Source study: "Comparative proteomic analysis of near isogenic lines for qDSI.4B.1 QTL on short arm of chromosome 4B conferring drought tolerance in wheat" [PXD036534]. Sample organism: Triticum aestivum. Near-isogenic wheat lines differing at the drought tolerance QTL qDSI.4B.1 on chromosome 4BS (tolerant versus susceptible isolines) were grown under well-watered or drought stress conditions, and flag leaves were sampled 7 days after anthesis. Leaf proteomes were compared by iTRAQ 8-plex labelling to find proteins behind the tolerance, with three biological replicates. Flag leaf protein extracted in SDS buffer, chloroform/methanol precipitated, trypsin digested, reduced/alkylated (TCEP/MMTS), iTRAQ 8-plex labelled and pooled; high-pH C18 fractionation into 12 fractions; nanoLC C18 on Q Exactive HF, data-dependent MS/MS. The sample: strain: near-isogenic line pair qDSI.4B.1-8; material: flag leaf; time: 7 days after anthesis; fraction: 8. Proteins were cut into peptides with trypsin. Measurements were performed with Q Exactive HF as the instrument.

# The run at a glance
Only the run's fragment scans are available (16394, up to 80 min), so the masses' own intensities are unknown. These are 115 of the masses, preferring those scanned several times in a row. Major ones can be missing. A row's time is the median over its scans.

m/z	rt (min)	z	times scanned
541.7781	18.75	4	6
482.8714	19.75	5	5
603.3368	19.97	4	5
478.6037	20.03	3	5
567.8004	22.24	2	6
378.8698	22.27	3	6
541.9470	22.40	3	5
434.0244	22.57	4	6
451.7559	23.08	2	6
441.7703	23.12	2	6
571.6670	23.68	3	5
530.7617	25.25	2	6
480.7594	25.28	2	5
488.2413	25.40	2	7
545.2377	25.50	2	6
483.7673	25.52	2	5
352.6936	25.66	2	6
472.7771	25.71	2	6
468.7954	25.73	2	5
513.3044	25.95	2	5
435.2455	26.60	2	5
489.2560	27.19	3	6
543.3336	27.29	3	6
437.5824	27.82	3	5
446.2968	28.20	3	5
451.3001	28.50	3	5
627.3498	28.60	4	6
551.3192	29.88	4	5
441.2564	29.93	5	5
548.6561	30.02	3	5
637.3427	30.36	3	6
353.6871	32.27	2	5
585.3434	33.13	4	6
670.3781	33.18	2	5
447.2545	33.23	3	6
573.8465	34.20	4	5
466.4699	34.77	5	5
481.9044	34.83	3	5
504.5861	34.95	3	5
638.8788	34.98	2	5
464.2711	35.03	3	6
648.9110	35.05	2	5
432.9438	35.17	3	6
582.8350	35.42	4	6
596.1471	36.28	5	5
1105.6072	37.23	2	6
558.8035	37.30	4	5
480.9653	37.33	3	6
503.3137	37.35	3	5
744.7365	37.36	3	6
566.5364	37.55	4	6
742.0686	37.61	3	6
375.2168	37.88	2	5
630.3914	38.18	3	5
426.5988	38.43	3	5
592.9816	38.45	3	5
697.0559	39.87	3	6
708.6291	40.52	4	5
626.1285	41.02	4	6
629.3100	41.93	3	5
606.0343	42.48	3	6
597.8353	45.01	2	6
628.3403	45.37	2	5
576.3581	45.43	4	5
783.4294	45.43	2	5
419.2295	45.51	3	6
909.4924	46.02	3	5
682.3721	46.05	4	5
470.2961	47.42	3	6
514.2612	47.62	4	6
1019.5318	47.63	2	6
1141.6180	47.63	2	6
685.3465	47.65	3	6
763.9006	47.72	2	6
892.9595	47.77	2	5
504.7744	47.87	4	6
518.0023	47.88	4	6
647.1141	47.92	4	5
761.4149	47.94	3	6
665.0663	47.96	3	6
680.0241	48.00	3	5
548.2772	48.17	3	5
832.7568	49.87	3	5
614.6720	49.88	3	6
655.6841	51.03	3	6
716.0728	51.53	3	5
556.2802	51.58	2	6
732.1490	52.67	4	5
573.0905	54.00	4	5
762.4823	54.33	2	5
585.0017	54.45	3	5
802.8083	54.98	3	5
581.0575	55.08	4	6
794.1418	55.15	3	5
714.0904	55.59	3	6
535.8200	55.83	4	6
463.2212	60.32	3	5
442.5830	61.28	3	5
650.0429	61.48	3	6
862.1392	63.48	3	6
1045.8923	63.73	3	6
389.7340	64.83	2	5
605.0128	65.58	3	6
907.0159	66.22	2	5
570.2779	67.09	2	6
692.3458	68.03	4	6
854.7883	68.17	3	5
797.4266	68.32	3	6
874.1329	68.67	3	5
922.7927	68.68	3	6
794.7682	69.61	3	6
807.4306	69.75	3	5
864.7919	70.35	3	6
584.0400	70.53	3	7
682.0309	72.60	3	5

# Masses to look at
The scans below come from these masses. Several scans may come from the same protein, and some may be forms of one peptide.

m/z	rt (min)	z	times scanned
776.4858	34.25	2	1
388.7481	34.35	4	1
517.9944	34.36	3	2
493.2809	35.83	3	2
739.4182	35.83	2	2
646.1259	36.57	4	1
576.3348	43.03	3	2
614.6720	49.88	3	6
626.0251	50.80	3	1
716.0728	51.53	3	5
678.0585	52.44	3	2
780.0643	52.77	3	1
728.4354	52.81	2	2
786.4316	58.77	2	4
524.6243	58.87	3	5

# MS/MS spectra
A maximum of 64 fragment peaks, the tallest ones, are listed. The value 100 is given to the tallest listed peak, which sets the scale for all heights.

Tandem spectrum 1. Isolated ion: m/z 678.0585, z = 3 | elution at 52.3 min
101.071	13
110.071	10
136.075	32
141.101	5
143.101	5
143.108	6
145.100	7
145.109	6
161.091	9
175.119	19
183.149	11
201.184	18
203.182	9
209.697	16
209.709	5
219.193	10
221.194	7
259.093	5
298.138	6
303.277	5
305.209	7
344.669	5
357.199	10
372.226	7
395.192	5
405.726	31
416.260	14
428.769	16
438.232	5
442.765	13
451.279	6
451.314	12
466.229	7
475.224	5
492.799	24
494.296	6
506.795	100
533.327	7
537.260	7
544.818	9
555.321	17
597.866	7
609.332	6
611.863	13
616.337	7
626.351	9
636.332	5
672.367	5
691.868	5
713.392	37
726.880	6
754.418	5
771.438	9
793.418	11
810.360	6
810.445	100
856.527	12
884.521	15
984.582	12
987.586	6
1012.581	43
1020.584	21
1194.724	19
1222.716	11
Matched peaks:
101.071  imm. Q
136.075  imm. Y
175.119  y1
298.138  int PAE
305.209  tag ion
357.199  y7^2
395.192  int PPAE
405.726  y8^2
416.260  y4
442.765  b4^2
466.229  int PPAEA
506.795  b5^2
537.260  int PPAEAA
555.321  b6^2
611.863  b7^2
616.337  y6
713.392  y7
754.418  b3-NH3
771.438  b3
793.418  y8-NH3
810.445  y8
856.527  a4
884.521  b4
984.582  a5
1012.581  b5
1020.584  y10
1194.724  a7
1222.716  b7
Candidate: [iTRAQ8plex]-RFYLQPLPPAEAAVR [very strong]
From: Oxygen-evolving enhancer protein 3, chloroplastic (CAMPLR22A2D_LOCUS2058, A0A9R1JFA6)

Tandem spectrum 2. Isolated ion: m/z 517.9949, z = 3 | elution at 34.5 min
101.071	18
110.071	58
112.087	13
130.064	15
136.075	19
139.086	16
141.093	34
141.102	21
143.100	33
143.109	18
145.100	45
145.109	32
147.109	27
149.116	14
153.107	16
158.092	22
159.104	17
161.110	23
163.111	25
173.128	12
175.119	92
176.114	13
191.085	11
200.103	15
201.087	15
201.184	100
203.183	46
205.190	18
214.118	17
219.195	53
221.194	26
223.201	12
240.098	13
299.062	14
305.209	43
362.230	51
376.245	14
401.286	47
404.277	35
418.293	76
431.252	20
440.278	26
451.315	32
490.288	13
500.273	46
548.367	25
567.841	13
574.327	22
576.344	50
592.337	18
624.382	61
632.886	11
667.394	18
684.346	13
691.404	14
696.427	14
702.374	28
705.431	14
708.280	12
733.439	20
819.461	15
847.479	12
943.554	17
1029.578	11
Matched peaks:
112.087  imm. R-NH3
158.092  y1-NH3
175.119  y1
305.209  tag ion
401.286  y3
418.293  b1
567.841  y7^2
576.344  b5^2
624.382  b6-NH3^2
632.886  b6^2
702.374  y6
Candidate: [iTRAQ8plex]-LK[iTRAQ8plex]GEDLIR [strong]
From: NAD(P)-binding domain-containing protein (CAMPLR22A2D_LOCUS1157, A0A9R1EPS5)

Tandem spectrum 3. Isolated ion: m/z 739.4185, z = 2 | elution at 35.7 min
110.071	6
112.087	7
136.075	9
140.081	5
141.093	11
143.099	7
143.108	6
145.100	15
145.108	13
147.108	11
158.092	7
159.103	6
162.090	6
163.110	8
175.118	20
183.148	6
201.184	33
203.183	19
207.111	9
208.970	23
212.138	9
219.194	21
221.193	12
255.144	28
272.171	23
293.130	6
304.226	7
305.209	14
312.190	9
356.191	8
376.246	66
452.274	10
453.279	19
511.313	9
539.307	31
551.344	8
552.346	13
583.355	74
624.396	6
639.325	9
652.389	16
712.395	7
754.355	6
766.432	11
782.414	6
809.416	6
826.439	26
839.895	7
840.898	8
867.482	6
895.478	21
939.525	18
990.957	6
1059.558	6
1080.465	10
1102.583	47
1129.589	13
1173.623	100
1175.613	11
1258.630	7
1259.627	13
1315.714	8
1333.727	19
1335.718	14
Matched peaks:
112.087  imm. R-NH3
136.075  imm. Y
158.092  y1-NH3
175.118  y1
255.144  y2-NH3
272.171  y2
305.209  tag ion
312.190  int PIT
356.191  y3-NH3
376.246  b1
511.313  a2
539.307  b2
583.355  y5
624.396  a3
652.389  b3
712.395  y6
766.432  b4
809.416  y7-NH3
826.439  y7
867.482  a5
895.478  b5
939.525  y8
1102.583  y9
Candidate: [iTRAQ8plex]-AYINEPITPR [very strong]
From: NAD(P)-binding domain-containing protein (CAMPLR22A2D_LOCUS1157, A0A9R1EPS5)

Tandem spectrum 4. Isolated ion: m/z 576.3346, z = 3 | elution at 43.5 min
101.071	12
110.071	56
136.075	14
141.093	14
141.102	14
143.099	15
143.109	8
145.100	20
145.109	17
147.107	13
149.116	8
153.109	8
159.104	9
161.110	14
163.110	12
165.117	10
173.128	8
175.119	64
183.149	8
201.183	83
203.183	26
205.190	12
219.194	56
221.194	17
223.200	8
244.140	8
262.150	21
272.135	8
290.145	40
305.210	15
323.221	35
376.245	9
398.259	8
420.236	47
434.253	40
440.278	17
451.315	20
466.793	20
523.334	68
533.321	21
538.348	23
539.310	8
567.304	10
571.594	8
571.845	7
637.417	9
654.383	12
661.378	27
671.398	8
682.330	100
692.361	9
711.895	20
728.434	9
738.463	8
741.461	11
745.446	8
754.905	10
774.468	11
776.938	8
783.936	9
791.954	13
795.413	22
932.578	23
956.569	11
Matched peaks:
175.119  y1
272.135  y2-H2O
290.145  y2
305.210  tag ion
420.236  b1
466.793  y5^2
523.334  y6^2
539.310  a2
567.304  b2
571.845  y7-H2O^2
654.383  y8^2
682.330  b3
776.938  b8^2
795.413  b4
932.578  y5
Candidate: [iTRAQ8plex]-DFDLPLK[iTRAQ8plex]N[Deamidated]R [very strong]
From: Oxygen-evolving enhancer protein 3, chloroplastic (CAMPLR22A2D_LOCUS2058, A0A9R1JFA6)

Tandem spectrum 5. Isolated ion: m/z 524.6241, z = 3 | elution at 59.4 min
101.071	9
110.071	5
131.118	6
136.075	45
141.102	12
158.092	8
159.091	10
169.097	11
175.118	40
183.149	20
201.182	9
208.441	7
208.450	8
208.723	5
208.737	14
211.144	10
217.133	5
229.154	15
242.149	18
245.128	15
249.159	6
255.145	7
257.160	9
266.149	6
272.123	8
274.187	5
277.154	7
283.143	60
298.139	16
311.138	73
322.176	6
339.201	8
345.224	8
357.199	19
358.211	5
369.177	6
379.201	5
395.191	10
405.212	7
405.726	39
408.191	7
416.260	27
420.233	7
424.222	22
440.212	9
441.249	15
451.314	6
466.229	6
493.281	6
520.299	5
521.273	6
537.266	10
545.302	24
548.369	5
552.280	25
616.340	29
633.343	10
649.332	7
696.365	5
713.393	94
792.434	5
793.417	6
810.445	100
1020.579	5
Against scan 1, the neutral mass is about 460.30 Da lighter. Recurring here: that scan's y1, y4, y6, y7, y7^2, y8, y8^2 and y10. Moved by the same mass: that scan's b3 to 311.138 (b2 here), b4 to 424.222 (b3 here), b5 to 552.280 (b4 here).
Matched peaks:
101.071  imm. Q
136.075  imm. Y
141.102  int PA-CO
158.092  y1-NH3
169.097  int PA
175.118  y1
183.149  int PL-CO
211.144  int PL
242.149  int LQ
249.159  int YL-CO
257.160  y2-NH3
266.149  int PPA
272.123  int AEA
274.187  y2
277.154  int YL
283.143  a2
298.139  int PAE
311.138  b2
339.201  int LQP
345.224  y3
357.199  y7^2
369.177  int PAEA
395.191  int PPAE
405.212  int YLQ
405.726  y8^2
416.260  y4
424.222  b3
440.212  int PAEAA
466.229  int PPAEA
537.266  int PPAEAA
545.302  y5
552.280  b4
616.340  y6
649.332  b5
696.365  y7-NH3
713.393  y7
792.434  y8-H2O
793.417  y8-NH3
810.445  y8
1020.579  y10
Candidate: FYLQPLPPAEAAVR [very strong]
From: Oxygen-evolving enhancer protein 3, chloroplastic (CAMPLR22A2D_LOCUS2058, A0A9R1JFA6)

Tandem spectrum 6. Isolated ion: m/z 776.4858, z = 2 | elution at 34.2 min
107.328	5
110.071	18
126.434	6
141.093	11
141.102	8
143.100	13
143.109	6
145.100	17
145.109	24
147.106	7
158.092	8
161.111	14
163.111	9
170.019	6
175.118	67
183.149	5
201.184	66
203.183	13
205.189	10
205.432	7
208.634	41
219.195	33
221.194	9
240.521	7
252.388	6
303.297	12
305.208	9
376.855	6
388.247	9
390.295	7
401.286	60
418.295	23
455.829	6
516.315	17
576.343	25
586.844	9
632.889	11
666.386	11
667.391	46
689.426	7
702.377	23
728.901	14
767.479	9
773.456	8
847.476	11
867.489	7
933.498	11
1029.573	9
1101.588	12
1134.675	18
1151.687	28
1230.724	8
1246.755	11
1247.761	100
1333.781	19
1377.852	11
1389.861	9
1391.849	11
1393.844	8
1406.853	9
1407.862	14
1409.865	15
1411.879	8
The same neutral mass as scan 2, in a different charge state and at about the same time. Recurring here: scan 2's b1, b5^2, b6^2, y1, y3 and y6.
Matched peaks:
158.092  y1-NH3
175.118  y1
401.286  y3
418.295  b1
516.315  y4
576.343  b5^2
632.889  b6^2
689.426  b7^2
702.377  y6
767.479  p-H2O^2
1134.675  y7
1151.687  b5
1246.755  b6-H2O
1377.852  b7
Candidate: [iTRAQ8plex]-LK[iTRAQ8plex]GEDLIR [very strong]
From: NAD(P)-binding domain-containing protein (CAMPLR22A2D_LOCUS1157, A0A9R1EPS5)

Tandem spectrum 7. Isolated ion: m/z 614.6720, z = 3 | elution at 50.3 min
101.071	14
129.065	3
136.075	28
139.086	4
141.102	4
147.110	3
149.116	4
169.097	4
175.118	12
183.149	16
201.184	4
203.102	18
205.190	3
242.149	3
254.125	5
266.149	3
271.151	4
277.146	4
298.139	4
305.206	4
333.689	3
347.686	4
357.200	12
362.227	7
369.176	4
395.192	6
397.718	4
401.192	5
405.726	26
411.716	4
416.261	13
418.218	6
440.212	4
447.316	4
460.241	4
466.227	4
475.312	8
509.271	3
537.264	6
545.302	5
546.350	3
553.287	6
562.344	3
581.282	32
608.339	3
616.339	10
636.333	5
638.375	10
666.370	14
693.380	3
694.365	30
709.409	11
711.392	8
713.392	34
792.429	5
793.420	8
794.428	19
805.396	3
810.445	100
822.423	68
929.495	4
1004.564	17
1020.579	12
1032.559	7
Relative to scan 1, this peptide measures about 190.16 Da lighter. Shared peaks include that scan's y1, y4, y6, y7, y7^2, y8, y8^2 and y10. Moved by the same mass, divided by the ion's charge: that scan's b3 to 581.282 (b4 here), b4 to 694.365 (b5 here), b4^2 to 347.686 (b5^2 here), b5 to 822.423 (b6 here), b5^2 to 411.716 (b6^2 here).
Matched peaks:
101.071  imm. Q
136.075  imm. Y
141.102  int PA-CO
169.097  int PA
175.118  y1
242.149  int LQ
254.125  b2-NH3
266.149  int PPA
271.151  b2
298.139  int PAE
347.686  b5^2
357.200  y7^2
369.176  int PAEA
395.192  int PPAE
401.192  b3-NH3
405.726  y8^2
411.716  b6^2
416.261  y4
418.218  b3
440.212  int PAEAA
460.241  b7^2
466.227  int PPAEA
537.264  int PPAEAA
545.302  y5
553.287  a4
581.282  b4
616.339  y6
666.370  a5
694.365  b5
713.392  y7
792.429  y8-H2O
793.420  y8-NH3
794.428  a6
805.396  b6-NH3
810.445  y8
822.423  b6
1004.564  a8
1020.579  y10
1032.559  b8
Candidate: NRFYLQPLPPAEAAVR [very strong]
From: Oxygen-evolving enhancer protein 3, chloroplastic (CAMPLR22A2D_LOCUS2058, A0A9R1JFA6)

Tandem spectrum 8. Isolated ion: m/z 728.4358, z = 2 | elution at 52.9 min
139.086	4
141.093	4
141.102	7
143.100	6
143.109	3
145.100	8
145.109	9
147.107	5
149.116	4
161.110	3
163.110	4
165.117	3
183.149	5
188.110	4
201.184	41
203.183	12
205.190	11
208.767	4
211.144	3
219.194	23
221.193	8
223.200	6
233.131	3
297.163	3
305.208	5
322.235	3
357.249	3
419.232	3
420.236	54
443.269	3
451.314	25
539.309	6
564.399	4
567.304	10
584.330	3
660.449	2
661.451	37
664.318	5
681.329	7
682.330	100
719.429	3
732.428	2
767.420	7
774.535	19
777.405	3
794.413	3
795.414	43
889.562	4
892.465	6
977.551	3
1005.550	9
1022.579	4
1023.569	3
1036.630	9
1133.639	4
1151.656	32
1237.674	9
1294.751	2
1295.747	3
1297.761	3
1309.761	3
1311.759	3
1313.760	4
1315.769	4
Relative to scan 4, this peptide measures about 271.12 Da lighter. The peaks in common include scan 4's b1, b2, b3 and b4. Moved by the same mass: that scan's y5 to 661.451 (y3 here).
Matched peaks:
183.149  int LP-CO
211.144  int LP
305.208  tag ion
420.236  b1
451.314  y1
539.309  a2
564.399  y2
567.304  b2
661.451  y3
664.318  b3-H2O
682.330  b3
719.429  p-H2O^2
767.420  a4
774.535  y4
777.405  b4-H2O
795.414  b4
889.562  y5
892.465  b5
977.551  a6
1005.550  b6
1036.630  y6
Candidate: [iTRAQ8plex]-DFDLPLK[iTRAQ8plex] [very strong]
From: Oxygen-evolving enhancer protein 3, chloroplastic (CAMPLR22A2D_LOCUS2058, A0A9R1JFA6)

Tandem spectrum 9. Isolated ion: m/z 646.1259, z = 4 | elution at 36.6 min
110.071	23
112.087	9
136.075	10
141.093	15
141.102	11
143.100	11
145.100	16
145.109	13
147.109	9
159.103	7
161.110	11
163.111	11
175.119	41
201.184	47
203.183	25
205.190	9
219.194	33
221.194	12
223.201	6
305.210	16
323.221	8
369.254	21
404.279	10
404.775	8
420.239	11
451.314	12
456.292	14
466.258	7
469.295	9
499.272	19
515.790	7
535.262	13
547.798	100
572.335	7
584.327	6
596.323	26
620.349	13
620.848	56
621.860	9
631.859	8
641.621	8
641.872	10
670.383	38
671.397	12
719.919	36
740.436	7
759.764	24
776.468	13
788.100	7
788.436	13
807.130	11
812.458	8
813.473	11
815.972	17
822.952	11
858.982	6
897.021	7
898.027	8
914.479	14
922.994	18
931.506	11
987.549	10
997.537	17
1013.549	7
Matched peaks:
112.087  imm. R-NH3
163.111  y4^3
175.119  y1
305.210  tag ion
369.254  b1^2
404.775  b2^2
466.258  y10^2
469.295  b3^2
515.790  y11^2
572.335  y12^2
584.327  y6-NH3
620.848  b6^2
621.860  y13^2
641.621  p-H2O^4
641.872  p-NH3^4
670.383  b7^2
671.397  y14^2
719.919  b8^2
776.468  b9^2
812.458  y9-H2O
822.952  y17^2
914.479  y10-NH3
922.994  y19^2
931.506  y10
1013.549  y11-NH3
Candidate: [iTRAQ8plex]-K[iTRAQ8plex]AETSDVVLVTGATGGVGRR [very strong]
From: NAD(P)-binding domain-containing protein (CAMPLR22A2D_LOCUS1157, A0A9R1EPS5)

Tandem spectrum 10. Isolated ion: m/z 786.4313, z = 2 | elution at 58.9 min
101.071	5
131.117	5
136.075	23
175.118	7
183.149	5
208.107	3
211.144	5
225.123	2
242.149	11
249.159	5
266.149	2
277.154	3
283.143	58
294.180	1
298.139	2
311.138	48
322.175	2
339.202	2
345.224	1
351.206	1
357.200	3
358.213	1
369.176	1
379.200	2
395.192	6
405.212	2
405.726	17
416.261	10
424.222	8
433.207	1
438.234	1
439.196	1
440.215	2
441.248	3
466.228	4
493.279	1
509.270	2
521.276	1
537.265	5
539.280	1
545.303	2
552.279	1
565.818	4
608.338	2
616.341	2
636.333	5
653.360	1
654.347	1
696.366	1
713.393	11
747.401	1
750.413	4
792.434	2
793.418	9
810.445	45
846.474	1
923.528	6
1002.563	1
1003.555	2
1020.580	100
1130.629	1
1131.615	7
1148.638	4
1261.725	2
Same neutral mass as scan 5, in a different charge state and at about the same time. The peaks in common include scan 5's y4, y5, y6, y7, y7^2, y8, y8^2 and y10.
Matched peaks:
101.071  imm. Q
136.075  imm. Y
175.118  y1
183.149  int PL-CO
211.144  int PL
242.149  int LQ
249.159  int YL-CO
266.149  int PPA
277.154  int YL
283.143  a2
298.139  int PAE
311.138  b2
339.202  int LQP
345.224  y3
357.200  y7^2
369.176  int PAEA
395.192  int PPAE
405.212  int YLQ
405.726  y8^2
416.261  y4
424.222  b3
440.215  int PAEAA
466.228  int PPAEA
537.265  int PPAEAA
539.280  int PAEAAV
545.303  y5
552.279  b4
565.818  y11-H2O^2
616.341  y6
696.366  y7-NH3
713.393  y7
792.434  y8-H2O
793.418  y8-NH3
810.445  y8
923.528  y9
1002.563  y10-H2O
1003.555  y10-NH3
1020.580  y10
1130.629  y11-H2O
1131.615  y11-NH3
1148.638  y11
1261.725  y12
Candidate: FYLQPLPPAEAAVR [very strong]
From: Oxygen-evolving enhancer protein 3, chloroplastic (CAMPLR22A2D_LOCUS2058, A0A9R1JFA6)

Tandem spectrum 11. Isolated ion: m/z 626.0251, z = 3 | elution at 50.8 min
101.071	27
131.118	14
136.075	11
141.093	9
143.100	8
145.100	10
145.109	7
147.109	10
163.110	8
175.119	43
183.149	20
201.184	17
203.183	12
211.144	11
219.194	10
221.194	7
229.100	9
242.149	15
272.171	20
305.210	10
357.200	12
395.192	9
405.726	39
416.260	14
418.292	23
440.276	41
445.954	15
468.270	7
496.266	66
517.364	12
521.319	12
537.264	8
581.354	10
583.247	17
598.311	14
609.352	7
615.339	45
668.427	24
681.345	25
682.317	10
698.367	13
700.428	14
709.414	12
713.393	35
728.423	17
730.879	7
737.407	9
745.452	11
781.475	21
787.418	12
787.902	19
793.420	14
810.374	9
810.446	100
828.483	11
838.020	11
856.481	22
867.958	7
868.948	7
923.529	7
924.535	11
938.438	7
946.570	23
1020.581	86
Relative to scan 5, this peptide measures about 304.20 Da heavier. The peaks in common include that scan's y1, y4, y7, y7^2, y8, y8^2 and y10. Moved by the same mass: that scan's b2 to 615.339, b3 to 728.423, b4 to 856.481.
Matched peaks:
101.071  imm. Q
136.075  imm. Y
175.119  y1
242.149  int AAV
305.210  tag ion
357.200  y7^2
395.192  int PPAE
405.726  y8^2
416.260  y4
537.264  int PPAEAA
615.339  b2
700.428  a3
713.393  y7
728.423  b3
793.420  y8-NH3
810.446  y8
856.481  b4
923.529  y9
1020.581  y10
Candidate: [iTRAQ8plex]-FYLQPLPPAEAAVR [very strong]
From: Oxygen-evolving enhancer protein 3, chloroplastic (CAMPLR22A2D_LOCUS2058, A0A9R1JFA6)

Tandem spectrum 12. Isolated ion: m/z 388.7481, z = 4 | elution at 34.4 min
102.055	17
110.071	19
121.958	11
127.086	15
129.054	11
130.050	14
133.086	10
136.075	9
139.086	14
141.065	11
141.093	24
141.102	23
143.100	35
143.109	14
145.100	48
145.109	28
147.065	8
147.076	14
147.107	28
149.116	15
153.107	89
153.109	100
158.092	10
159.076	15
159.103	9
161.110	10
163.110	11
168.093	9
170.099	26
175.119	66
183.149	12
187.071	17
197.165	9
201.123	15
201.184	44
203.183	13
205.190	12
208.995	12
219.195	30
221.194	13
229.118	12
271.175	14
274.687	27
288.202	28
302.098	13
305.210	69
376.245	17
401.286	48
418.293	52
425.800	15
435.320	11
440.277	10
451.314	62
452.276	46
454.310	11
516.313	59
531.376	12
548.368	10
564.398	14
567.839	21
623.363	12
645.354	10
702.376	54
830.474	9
Same neutral mass as scan 2, in a different charge state and at about the same time. Shared peaks include that scan's b1, y1, y3, y6 and y7^2.
Matched peaks:
102.055  imm. E
158.092  y1-NH3
175.119  y1
271.175  y2-NH3
288.202  y2
302.098  int GED
305.210  tag ion
401.286  y3
418.293  b1
425.800  b2^2
454.310  b3^2
516.313  y4
567.839  y7^2
645.354  y5
702.376  y6
Candidate: [iTRAQ8plex]-LK[iTRAQ8plex]GEDLIR [very strong]
From: NAD(P)-binding domain-containing protein (CAMPLR22A2D_LOCUS1157, A0A9R1EPS5)

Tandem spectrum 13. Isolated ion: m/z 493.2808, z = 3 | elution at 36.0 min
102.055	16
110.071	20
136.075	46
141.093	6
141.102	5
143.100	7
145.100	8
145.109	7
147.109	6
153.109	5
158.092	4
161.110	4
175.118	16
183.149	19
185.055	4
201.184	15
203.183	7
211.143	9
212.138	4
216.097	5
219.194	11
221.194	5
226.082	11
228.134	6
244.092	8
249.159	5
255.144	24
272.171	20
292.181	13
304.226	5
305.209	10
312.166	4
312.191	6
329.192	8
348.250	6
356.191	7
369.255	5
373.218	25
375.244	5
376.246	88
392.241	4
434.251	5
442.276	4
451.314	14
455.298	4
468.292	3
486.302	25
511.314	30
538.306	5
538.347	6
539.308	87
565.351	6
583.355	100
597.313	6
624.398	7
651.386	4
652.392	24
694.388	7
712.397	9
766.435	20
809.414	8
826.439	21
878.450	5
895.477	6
The same neutral mass as scan 3, in a different charge state and at about the same time. The peaks in common include that scan's b3, b4, b5, y1, y2, y5, y6 and y7.
Matched peaks:
102.055  imm. E
136.075  imm. Y
158.092  y1-NH3
175.118  y1
183.149  int PI-CO
211.143  int PI
216.097  int NE-CO
226.082  int NE-H2O
228.134  int IN
244.092  int NE
255.144  y2-NH3
272.171  y2
292.181  y5^2
305.209  tag ion
312.191  int PIT
348.250  a1
356.191  y3-NH3
373.218  y3
376.246  b1
468.292  y4-H2O
486.302  y4
511.314  a2
539.308  b2
583.355  y5
624.398  a3
652.392  b3
694.388  y6-H2O
712.397  y6
766.435  b4
809.414  y7-NH3
826.439  y7
878.450  b5-NH3
895.477  b5
Candidate: [iTRAQ8plex]-AYINEPITPR [very strong]
From: NAD(P)-binding domain-containing protein (CAMPLR22A2D_LOCUS1157, A0A9R1EPS5)

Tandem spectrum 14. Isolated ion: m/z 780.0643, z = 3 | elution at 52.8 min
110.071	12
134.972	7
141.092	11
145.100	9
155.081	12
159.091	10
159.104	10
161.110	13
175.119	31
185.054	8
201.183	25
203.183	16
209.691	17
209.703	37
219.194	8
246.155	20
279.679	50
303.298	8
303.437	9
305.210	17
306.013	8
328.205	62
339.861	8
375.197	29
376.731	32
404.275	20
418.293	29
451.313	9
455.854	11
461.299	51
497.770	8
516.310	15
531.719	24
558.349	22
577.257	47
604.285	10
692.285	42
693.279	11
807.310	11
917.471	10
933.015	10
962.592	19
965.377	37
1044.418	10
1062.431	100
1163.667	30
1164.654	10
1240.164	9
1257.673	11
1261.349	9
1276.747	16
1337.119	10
Matched peaks:
155.081  int GP
175.119  y1
246.155  y2
305.210  tag ion
375.197  y3
404.275  b1
461.299  b2
531.719  y10^2
558.349  b3
577.257  y5
692.285  y6
807.310  y7
962.592  b7
965.377  y9
1044.418  y10-H2O
1062.431  y10
1163.667  b10
1276.747  b11
Candidate: [iTRAQ8plex]-VGPPPPLSGGLPGTDN[Deamidated]SDEAR [very strong]
From: Oxygen-evolving enhancer protein 3, chloroplastic (CAMPLR22A2D_LOCUS2058, A0A9R1JFA6)

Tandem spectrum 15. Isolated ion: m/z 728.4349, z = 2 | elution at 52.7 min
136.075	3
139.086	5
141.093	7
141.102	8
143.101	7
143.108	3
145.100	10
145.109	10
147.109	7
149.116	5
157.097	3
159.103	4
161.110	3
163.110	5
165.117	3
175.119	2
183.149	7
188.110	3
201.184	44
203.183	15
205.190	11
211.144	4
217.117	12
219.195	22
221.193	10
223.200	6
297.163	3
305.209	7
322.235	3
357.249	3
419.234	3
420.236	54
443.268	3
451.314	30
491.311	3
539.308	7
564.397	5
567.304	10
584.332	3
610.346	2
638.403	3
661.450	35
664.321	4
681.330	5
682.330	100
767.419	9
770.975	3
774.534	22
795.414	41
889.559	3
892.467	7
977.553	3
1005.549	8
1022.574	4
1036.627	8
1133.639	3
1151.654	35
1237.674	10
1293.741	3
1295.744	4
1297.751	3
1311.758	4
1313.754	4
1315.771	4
Same precursor as scan 8 and at about the same time. Shared peaks include that scan's b5, b6, y1, y2, y3, y4, y5 and y6.
Matched peaks:
183.149  int LP-CO
211.144  int LP
305.209  tag ion
420.236  b1
451.314  y1
539.308  a2
564.397  y2
567.304  b2
661.450  y3
664.321  b3-H2O
682.330  b3
767.419  a4
774.534  y4
795.414  b4
889.559  y5
892.467  b5
977.553  a6
1005.549  b6
1036.627  y6
Candidate: [iTRAQ8plex]-DFDLPLK[iTRAQ8plex] [very strong]
From: Oxygen-evolving enhancer protein 3, chloroplastic (CAMPLR22A2D_LOCUS2058, A0A9R1JFA6)

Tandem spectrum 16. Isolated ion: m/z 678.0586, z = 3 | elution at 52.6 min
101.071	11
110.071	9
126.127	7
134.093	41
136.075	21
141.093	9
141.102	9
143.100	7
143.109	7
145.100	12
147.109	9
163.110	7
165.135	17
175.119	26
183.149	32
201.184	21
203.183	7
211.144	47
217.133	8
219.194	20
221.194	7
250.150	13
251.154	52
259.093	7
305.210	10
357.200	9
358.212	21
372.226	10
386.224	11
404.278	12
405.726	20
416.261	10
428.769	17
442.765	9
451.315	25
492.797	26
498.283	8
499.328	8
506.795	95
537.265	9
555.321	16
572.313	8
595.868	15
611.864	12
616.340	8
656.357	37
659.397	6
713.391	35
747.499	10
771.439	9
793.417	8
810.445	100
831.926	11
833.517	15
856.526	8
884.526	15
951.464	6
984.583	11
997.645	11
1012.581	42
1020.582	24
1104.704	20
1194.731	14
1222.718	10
The same precursor as scan 1 and at about the same time. Shared peaks include scan 1's y1, y4, y6, y7, y7^2, y8, y8^2 and y10.
Matched peaks:
101.071  imm. Q
136.075  imm. Y
175.119  y1
183.149  int PL-CO
211.144  int PL
305.210  tag ion
357.200  y7^2
386.224  b3^2
405.726  y8^2
416.261  y4
442.765  b4^2
498.283  b5-NH3^2
506.795  b5^2
537.265  int PPAEAA
555.321  b6^2
611.864  b7^2
616.340  y6
713.391  y7
771.439  b3
793.417  y8-NH3
810.445  y8
856.526  a4
884.526  b4
984.583  a5
1012.581  b5
1020.582  y10
1194.731  a7
1222.718  b7
Candidate: [iTRAQ8plex]-RFYLQPLPPAEAAVR [very strong]
From: Oxygen-evolving enhancer protein 3, chloroplastic (CAMPLR22A2D_LOCUS2058, A0A9R1JFA6)

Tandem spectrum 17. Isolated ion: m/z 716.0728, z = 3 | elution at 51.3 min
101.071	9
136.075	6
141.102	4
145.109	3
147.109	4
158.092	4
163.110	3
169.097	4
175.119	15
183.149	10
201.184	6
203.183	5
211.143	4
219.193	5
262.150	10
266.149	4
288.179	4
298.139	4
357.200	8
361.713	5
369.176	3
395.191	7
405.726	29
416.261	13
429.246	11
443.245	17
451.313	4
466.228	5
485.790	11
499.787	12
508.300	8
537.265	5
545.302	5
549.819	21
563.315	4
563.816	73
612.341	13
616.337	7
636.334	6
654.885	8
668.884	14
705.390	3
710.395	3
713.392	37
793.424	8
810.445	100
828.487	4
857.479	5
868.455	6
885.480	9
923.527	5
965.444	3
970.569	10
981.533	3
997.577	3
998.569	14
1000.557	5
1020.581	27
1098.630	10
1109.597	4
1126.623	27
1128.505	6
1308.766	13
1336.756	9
Compared with scan 7, the neutral mass is about 304.20 Da heavier. Recurring here: scan 7's y4, y5, y6, y7, y7^2, y8, y8^2 and y10. Shifted by that mass, divided by the ion's charge: that scan's b4 to 885.480, b5 to 998.569, b5^2 to 499.787, b6 to 1126.623, b6^2 to 563.816.
Matched peaks:
101.071  imm. Q
136.075  imm. Y
141.102  int PA-CO
158.092  y1-NH3
169.097  int PA
175.119  y1
183.149  int PL-CO
211.143  int PL
266.149  int PPA
288.179  b2^2
298.139  int PAE
357.200  y7^2
361.713  b3^2
369.176  int PAEA
395.191  int PPAE
405.726  y8^2
416.261  y4
443.245  b4^2
466.228  int PPAEA
499.787  b5^2
537.265  int PPAEAA
545.302  y5
563.816  b6^2
612.341  b7^2
616.337  y6
668.884  b8^2
705.390  b3-NH3
710.395  p-NH3^3
713.392  y7
793.424  y8-NH3
810.445  y8
868.455  b4-NH3
885.480  b4
923.527  y9
970.569  a5
981.533  b5-NH3
998.569  b5
1020.581  y10
1098.630  a6
1109.597  b6-NH3
1126.623  b6
1308.766  a8
1336.756  b8
Candidate: [iTRAQ8plex]-NRFYLQPLPPAEAAVR [very strong]
From: Oxygen-evolving enhancer protein 3, chloroplastic (CAMPLR22A2D_LOCUS2058, A0A9R1JFA6)

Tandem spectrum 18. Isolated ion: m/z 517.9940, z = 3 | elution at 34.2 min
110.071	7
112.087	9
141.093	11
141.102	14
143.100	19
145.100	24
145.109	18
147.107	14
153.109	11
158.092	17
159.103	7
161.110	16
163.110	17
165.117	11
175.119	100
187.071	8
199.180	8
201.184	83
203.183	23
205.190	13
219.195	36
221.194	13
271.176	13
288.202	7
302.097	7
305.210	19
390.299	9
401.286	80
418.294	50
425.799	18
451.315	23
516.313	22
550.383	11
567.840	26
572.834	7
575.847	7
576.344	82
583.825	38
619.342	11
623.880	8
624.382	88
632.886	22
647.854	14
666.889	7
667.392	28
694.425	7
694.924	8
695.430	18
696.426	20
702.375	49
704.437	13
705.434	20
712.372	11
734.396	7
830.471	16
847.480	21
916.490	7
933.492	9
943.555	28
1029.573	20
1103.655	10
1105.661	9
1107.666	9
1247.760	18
Same precursor as scan 2 and at about the same time. Shared peaks include that scan's b1, b5^2, b6^2, y1, y3, y6 and y7^2.
Matched peaks:
112.087  imm. R-NH3
158.092  y1-NH3
175.119  y1
187.071  int GE
271.176  y2-NH3
288.202  y2
302.097  int GED
305.210  tag ion
390.299  a1
401.286  y3
418.294  b1
425.799  b2^2
516.313  y4
567.840  y7^2
576.344  b5^2
623.880  b6-H2O^2
624.382  b6-NH3^2
632.886  b6^2
702.375  y6
734.396  int K[iTRAQ8plex]GED
Candidate: [iTRAQ8plex]-LK[iTRAQ8plex]GEDLIR [very strong]
From: NAD(P)-binding domain-containing protein (CAMPLR22A2D_LOCUS1157, A0A9R1EPS5)

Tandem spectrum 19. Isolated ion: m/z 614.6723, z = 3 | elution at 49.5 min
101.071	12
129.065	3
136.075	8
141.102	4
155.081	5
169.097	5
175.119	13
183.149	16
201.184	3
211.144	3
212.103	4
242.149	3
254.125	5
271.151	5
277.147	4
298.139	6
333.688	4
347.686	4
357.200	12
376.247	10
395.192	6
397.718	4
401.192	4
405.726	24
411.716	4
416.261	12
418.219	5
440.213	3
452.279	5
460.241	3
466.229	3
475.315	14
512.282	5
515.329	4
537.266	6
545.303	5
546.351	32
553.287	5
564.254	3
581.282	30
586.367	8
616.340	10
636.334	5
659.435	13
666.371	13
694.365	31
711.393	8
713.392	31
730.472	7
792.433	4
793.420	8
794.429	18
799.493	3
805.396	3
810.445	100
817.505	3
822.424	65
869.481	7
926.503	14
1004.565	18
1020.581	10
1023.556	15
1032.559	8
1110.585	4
Same precursor as scan 7. The peaks in common include that scan's y4, y5, y6, y7, y7^2, y8, y8^2 and y10.
Matched peaks:
101.071  imm. Q
136.075  imm. Y
141.102  int PA-CO
169.097  int PA
175.119  y1
183.149  int PL-CO
211.144  int PL
242.149  int LQ
254.125  b2-NH3
271.151  b2
298.139  int PAE
347.686  b5^2
357.200  y7^2
395.192  int PPAE
401.192  b3-NH3
405.726  y8^2
411.716  b6^2
416.261  y4
418.219  b3
440.213  int PAEAA
460.241  b7^2
466.229  int PPAEA
537.266  int PPAEAA
545.303  y5
553.287  a4
564.254  b4-NH3
581.282  b4
616.340  y6
666.371  a5
694.365  b5
713.392  y7
792.433  y8-H2O
793.420  y8-NH3
794.429  a6
805.396  b6-NH3
810.445  y8
822.424  b6
1004.565  a8
1020.581  y10
1032.559  b8
Candidate: NRFYLQPLPPAEAAVR [very strong]
From: Oxygen-evolving enhancer protein 3, chloroplastic (CAMPLR22A2D_LOCUS2058, A0A9R1JFA6)

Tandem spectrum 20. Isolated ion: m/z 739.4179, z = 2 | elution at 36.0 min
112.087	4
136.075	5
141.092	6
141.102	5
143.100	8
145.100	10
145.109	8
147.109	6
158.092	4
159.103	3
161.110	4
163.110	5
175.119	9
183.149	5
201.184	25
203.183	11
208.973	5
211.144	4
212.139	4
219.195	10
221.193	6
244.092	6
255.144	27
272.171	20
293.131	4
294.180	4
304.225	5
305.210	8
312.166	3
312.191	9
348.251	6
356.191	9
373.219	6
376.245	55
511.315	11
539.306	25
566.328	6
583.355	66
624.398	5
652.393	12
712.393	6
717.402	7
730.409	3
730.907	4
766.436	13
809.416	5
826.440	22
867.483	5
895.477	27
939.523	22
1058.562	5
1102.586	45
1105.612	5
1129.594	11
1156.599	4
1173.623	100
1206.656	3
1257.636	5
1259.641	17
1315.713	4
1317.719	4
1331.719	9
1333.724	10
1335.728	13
Same neutral mass as scan 13, at another charge and at about the same time. The peaks in common include scan 13's b4, b5, y1, y2, y3, y5, y6 and y7.
Matched peaks:
112.087  imm. R-NH3
136.075  imm. Y
158.092  y1-NH3
175.119  y1
183.149  int PI-CO
211.144  int PI
244.092  int NE
255.144  y2-NH3
272.171  y2
294.180  int PIT-H2O
305.210  tag ion
312.191  int PIT
348.251  a1
356.191  y3-NH3
373.219  y3
376.245  b1
511.315  a2
539.306  b2
566.328  y5-NH3
583.355  y5
624.398  a3
652.393  b3
712.393  y6
730.409  p-H2O^2
730.907  p-NH3^2
766.436  b4
809.416  y7-NH3
826.440  y7
867.483  a5
895.477  b5
939.523  y8
1102.586  y9
1105.612  b7
1206.656  b8
Candidate: [iTRAQ8plex]-AYINEPITPR [very strong]
From: NAD(P)-binding domain-containing protein (CAMPLR22A2D_LOCUS1157, A0A9R1EPS5)

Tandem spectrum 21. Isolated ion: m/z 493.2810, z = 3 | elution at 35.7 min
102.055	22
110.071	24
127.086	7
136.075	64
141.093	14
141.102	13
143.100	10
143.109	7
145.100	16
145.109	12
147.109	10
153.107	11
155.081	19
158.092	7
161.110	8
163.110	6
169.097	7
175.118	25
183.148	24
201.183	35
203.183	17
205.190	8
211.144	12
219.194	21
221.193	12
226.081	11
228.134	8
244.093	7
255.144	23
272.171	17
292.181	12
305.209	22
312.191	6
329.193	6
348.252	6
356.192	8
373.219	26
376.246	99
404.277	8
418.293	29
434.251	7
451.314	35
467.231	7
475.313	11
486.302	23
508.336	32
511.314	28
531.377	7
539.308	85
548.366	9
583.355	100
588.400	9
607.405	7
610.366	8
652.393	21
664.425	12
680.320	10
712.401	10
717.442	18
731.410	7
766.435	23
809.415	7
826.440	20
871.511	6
The same neutral mass as scan 20, at another charge and at about the same time. Recurring here: that scan's b3, b4, y1, y2, y3, y5, y6 and y7.
Matched peaks:
102.055  imm. E
136.075  imm. Y
158.092  y1-NH3
175.118  y1
183.148  int PI-CO
211.144  int PI
226.081  int NE-H2O
228.134  int IN
244.093  int NE
255.144  y2-NH3
272.171  y2
292.181  y5^2
305.209  tag ion
312.191  int PIT
348.252  a1
356.192  y3-NH3
373.219  y3
376.246  b1
486.302  y4
511.314  a2
539.308  b2
583.355  y5
652.393  b3
712.401  y6
766.435  b4
809.415  y7-NH3
826.440  y7
Candidate: [iTRAQ8plex]-AYINEPITPR [very strong]
From: NAD(P)-binding domain-containing protein (CAMPLR22A2D_LOCUS1157, A0A9R1EPS5)

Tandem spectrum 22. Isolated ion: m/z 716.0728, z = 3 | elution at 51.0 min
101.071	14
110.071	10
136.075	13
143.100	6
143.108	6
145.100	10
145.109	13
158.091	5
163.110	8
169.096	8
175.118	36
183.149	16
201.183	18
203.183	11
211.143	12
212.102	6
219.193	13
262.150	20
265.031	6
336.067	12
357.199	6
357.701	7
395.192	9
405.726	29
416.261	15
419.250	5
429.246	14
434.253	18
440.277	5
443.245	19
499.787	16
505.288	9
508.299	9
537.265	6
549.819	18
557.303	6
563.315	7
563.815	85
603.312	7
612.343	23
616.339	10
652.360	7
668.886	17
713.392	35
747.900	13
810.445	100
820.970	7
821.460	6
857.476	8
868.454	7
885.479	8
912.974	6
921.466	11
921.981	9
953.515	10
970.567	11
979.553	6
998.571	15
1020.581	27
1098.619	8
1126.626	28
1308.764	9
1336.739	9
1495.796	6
The same precursor as scan 17 and at about the same time. Shared peaks include that scan's y1, y4, y6, y7, y7^2, y8, y8^2 and y10.
Matched peaks:
101.071  imm. Q
136.075  imm. Y
158.091  y1-NH3
169.096  int PA
175.118  y1
183.149  int PL-CO
211.143  int PL
357.199  y7^2
395.192  int PPAE
405.726  y8^2
416.261  y4
419.250  b1
443.245  b4^2
499.787  b5^2
537.265  int PPAEAA
563.815  b6^2
612.343  b7^2
616.339  y6
668.886  b8^2
713.392  y7
810.445  y8
868.454  b4-NH3
885.479  b4
998.571  b5
1020.581  y10
1126.626  b6
Candidate: [iTRAQ8plex]-NRFYLQPLPPAEAAVR [very strong]
From: Oxygen-evolving enhancer protein 3, chloroplastic (CAMPLR22A2D_LOCUS2058, A0A9R1JFA6)

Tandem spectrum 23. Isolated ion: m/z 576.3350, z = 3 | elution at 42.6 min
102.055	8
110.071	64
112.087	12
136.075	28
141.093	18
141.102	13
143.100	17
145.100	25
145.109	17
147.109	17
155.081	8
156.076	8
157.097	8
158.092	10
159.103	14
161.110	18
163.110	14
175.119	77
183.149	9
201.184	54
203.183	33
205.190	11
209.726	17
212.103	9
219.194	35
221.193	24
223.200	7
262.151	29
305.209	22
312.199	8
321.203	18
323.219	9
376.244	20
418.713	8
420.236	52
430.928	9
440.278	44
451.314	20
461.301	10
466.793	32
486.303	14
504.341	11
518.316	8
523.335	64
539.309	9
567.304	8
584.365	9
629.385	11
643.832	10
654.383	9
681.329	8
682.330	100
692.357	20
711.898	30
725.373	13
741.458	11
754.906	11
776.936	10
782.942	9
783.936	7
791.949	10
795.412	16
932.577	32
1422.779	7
Same precursor as scan 4. The peaks in common include scan 4's b3, b4, b8^2, y1, y5, y5^2, y6^2 and y8^2.
Matched peaks:
112.087  imm. R-NH3
158.092  y1-NH3
175.119  y1
305.209  tag ion
420.236  b1
466.793  y5^2
523.335  y6^2
539.309  a2
567.304  b2
654.383  y8^2
682.330  b3
776.936  b8^2
795.412  b4
932.577  y5
Candidate: [iTRAQ8plex]-DFDLPLK[iTRAQ8plex]N[Deamidated]R [very strong]
From: Oxygen-evolving enhancer protein 3, chloroplastic (CAMPLR22A2D_LOCUS2058, A0A9R1JFA6)

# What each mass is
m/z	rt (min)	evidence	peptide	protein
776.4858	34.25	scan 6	[iTRAQ8plex]-LK[iTRAQ8plex]GEDLIR	NAD(P)-binding domain-containing protein (A0A9R1EPS5)
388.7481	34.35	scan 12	[iTRAQ8plex]-LK[iTRAQ8plex]GEDLIR	NAD(P)-binding domain-containing protein (A0A9R1EPS5)
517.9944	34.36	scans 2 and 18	[iTRAQ8plex]-LK[iTRAQ8plex]GEDLIR	NAD(P)-binding domain-containing protein (A0A9R1EPS5)
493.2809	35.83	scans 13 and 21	[iTRAQ8plex]-AYINEPITPR	NAD(P)-binding domain-containing protein (A0A9R1EPS5)
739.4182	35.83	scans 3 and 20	[iTRAQ8plex]-AYINEPITPR	NAD(P)-binding domain-containing protein (A0A9R1EPS5)
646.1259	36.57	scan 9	[iTRAQ8plex]-K[iTRAQ8plex]AETSDVVLVTGATGGVGRR	NAD(P)-binding domain-containing protein (A0A9R1EPS5)
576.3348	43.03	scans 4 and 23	[iTRAQ8plex]-DFDLPLK[iTRAQ8plex]N[Deamidated]R	Oxygen-evolving enhancer protein 3, chloroplastic (A0A9R1JFA6)
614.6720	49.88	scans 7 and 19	NRFYLQPLPPAEAAVR	Oxygen-evolving enhancer protein 3, chloroplastic (A0A9R1JFA6)
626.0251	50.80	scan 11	[iTRAQ8plex]-FYLQPLPPAEAAVR	Oxygen-evolving enhancer protein 3, chloroplastic (A0A9R1JFA6)
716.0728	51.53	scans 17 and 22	[iTRAQ8plex]-NRFYLQPLPPAEAAVR	Oxygen-evolving enhancer protein 3, chloroplastic (A0A9R1JFA6)
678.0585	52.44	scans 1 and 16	[iTRAQ8plex]-RFYLQPLPPAEAAVR	Oxygen-evolving enhancer protein 3, chloroplastic (A0A9R1JFA6)
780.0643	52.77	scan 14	[iTRAQ8plex]-VGPPPPLSGGLPGTDN[Deamidated]SDEAR	Oxygen-evolving enhancer protein 3, chloroplastic (A0A9R1JFA6)
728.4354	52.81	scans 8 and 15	[iTRAQ8plex]-DFDLPLK[iTRAQ8plex]	Oxygen-evolving enhancer protein 3, chloroplastic (A0A9R1JFA6)
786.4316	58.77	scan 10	FYLQPLPPAEAAVR	Oxygen-evolving enhancer protein 3, chloroplastic (A0A9R1JFA6)
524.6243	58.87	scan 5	FYLQPLPPAEAAVR	Oxygen-evolving enhancer protein 3, chloroplastic (A0A9R1JFA6)

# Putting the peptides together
- Scans 1, 4, 5, 7, 8, 10, 11, 14, 15, 16, 17, 19, 22 and 23: 6 peptides of Oxygen-evolving enhancer protein 3, chloroplastic (CAMPLR22A2D_LOCUS2058, A0A9R1JFA6). These scans cover residues 72-115 of its 214 residues.
- Scans 2, 3, 6, 9, 12, 13, 18, 20 and 21: 3 peptides of NAD(P)-binding domain-containing protein (CAMPLR22A2D_LOCUS1157, A0A9R1EPS5). These scans cover residues 110-129, 425-434 and 474-481 of its 588 residues.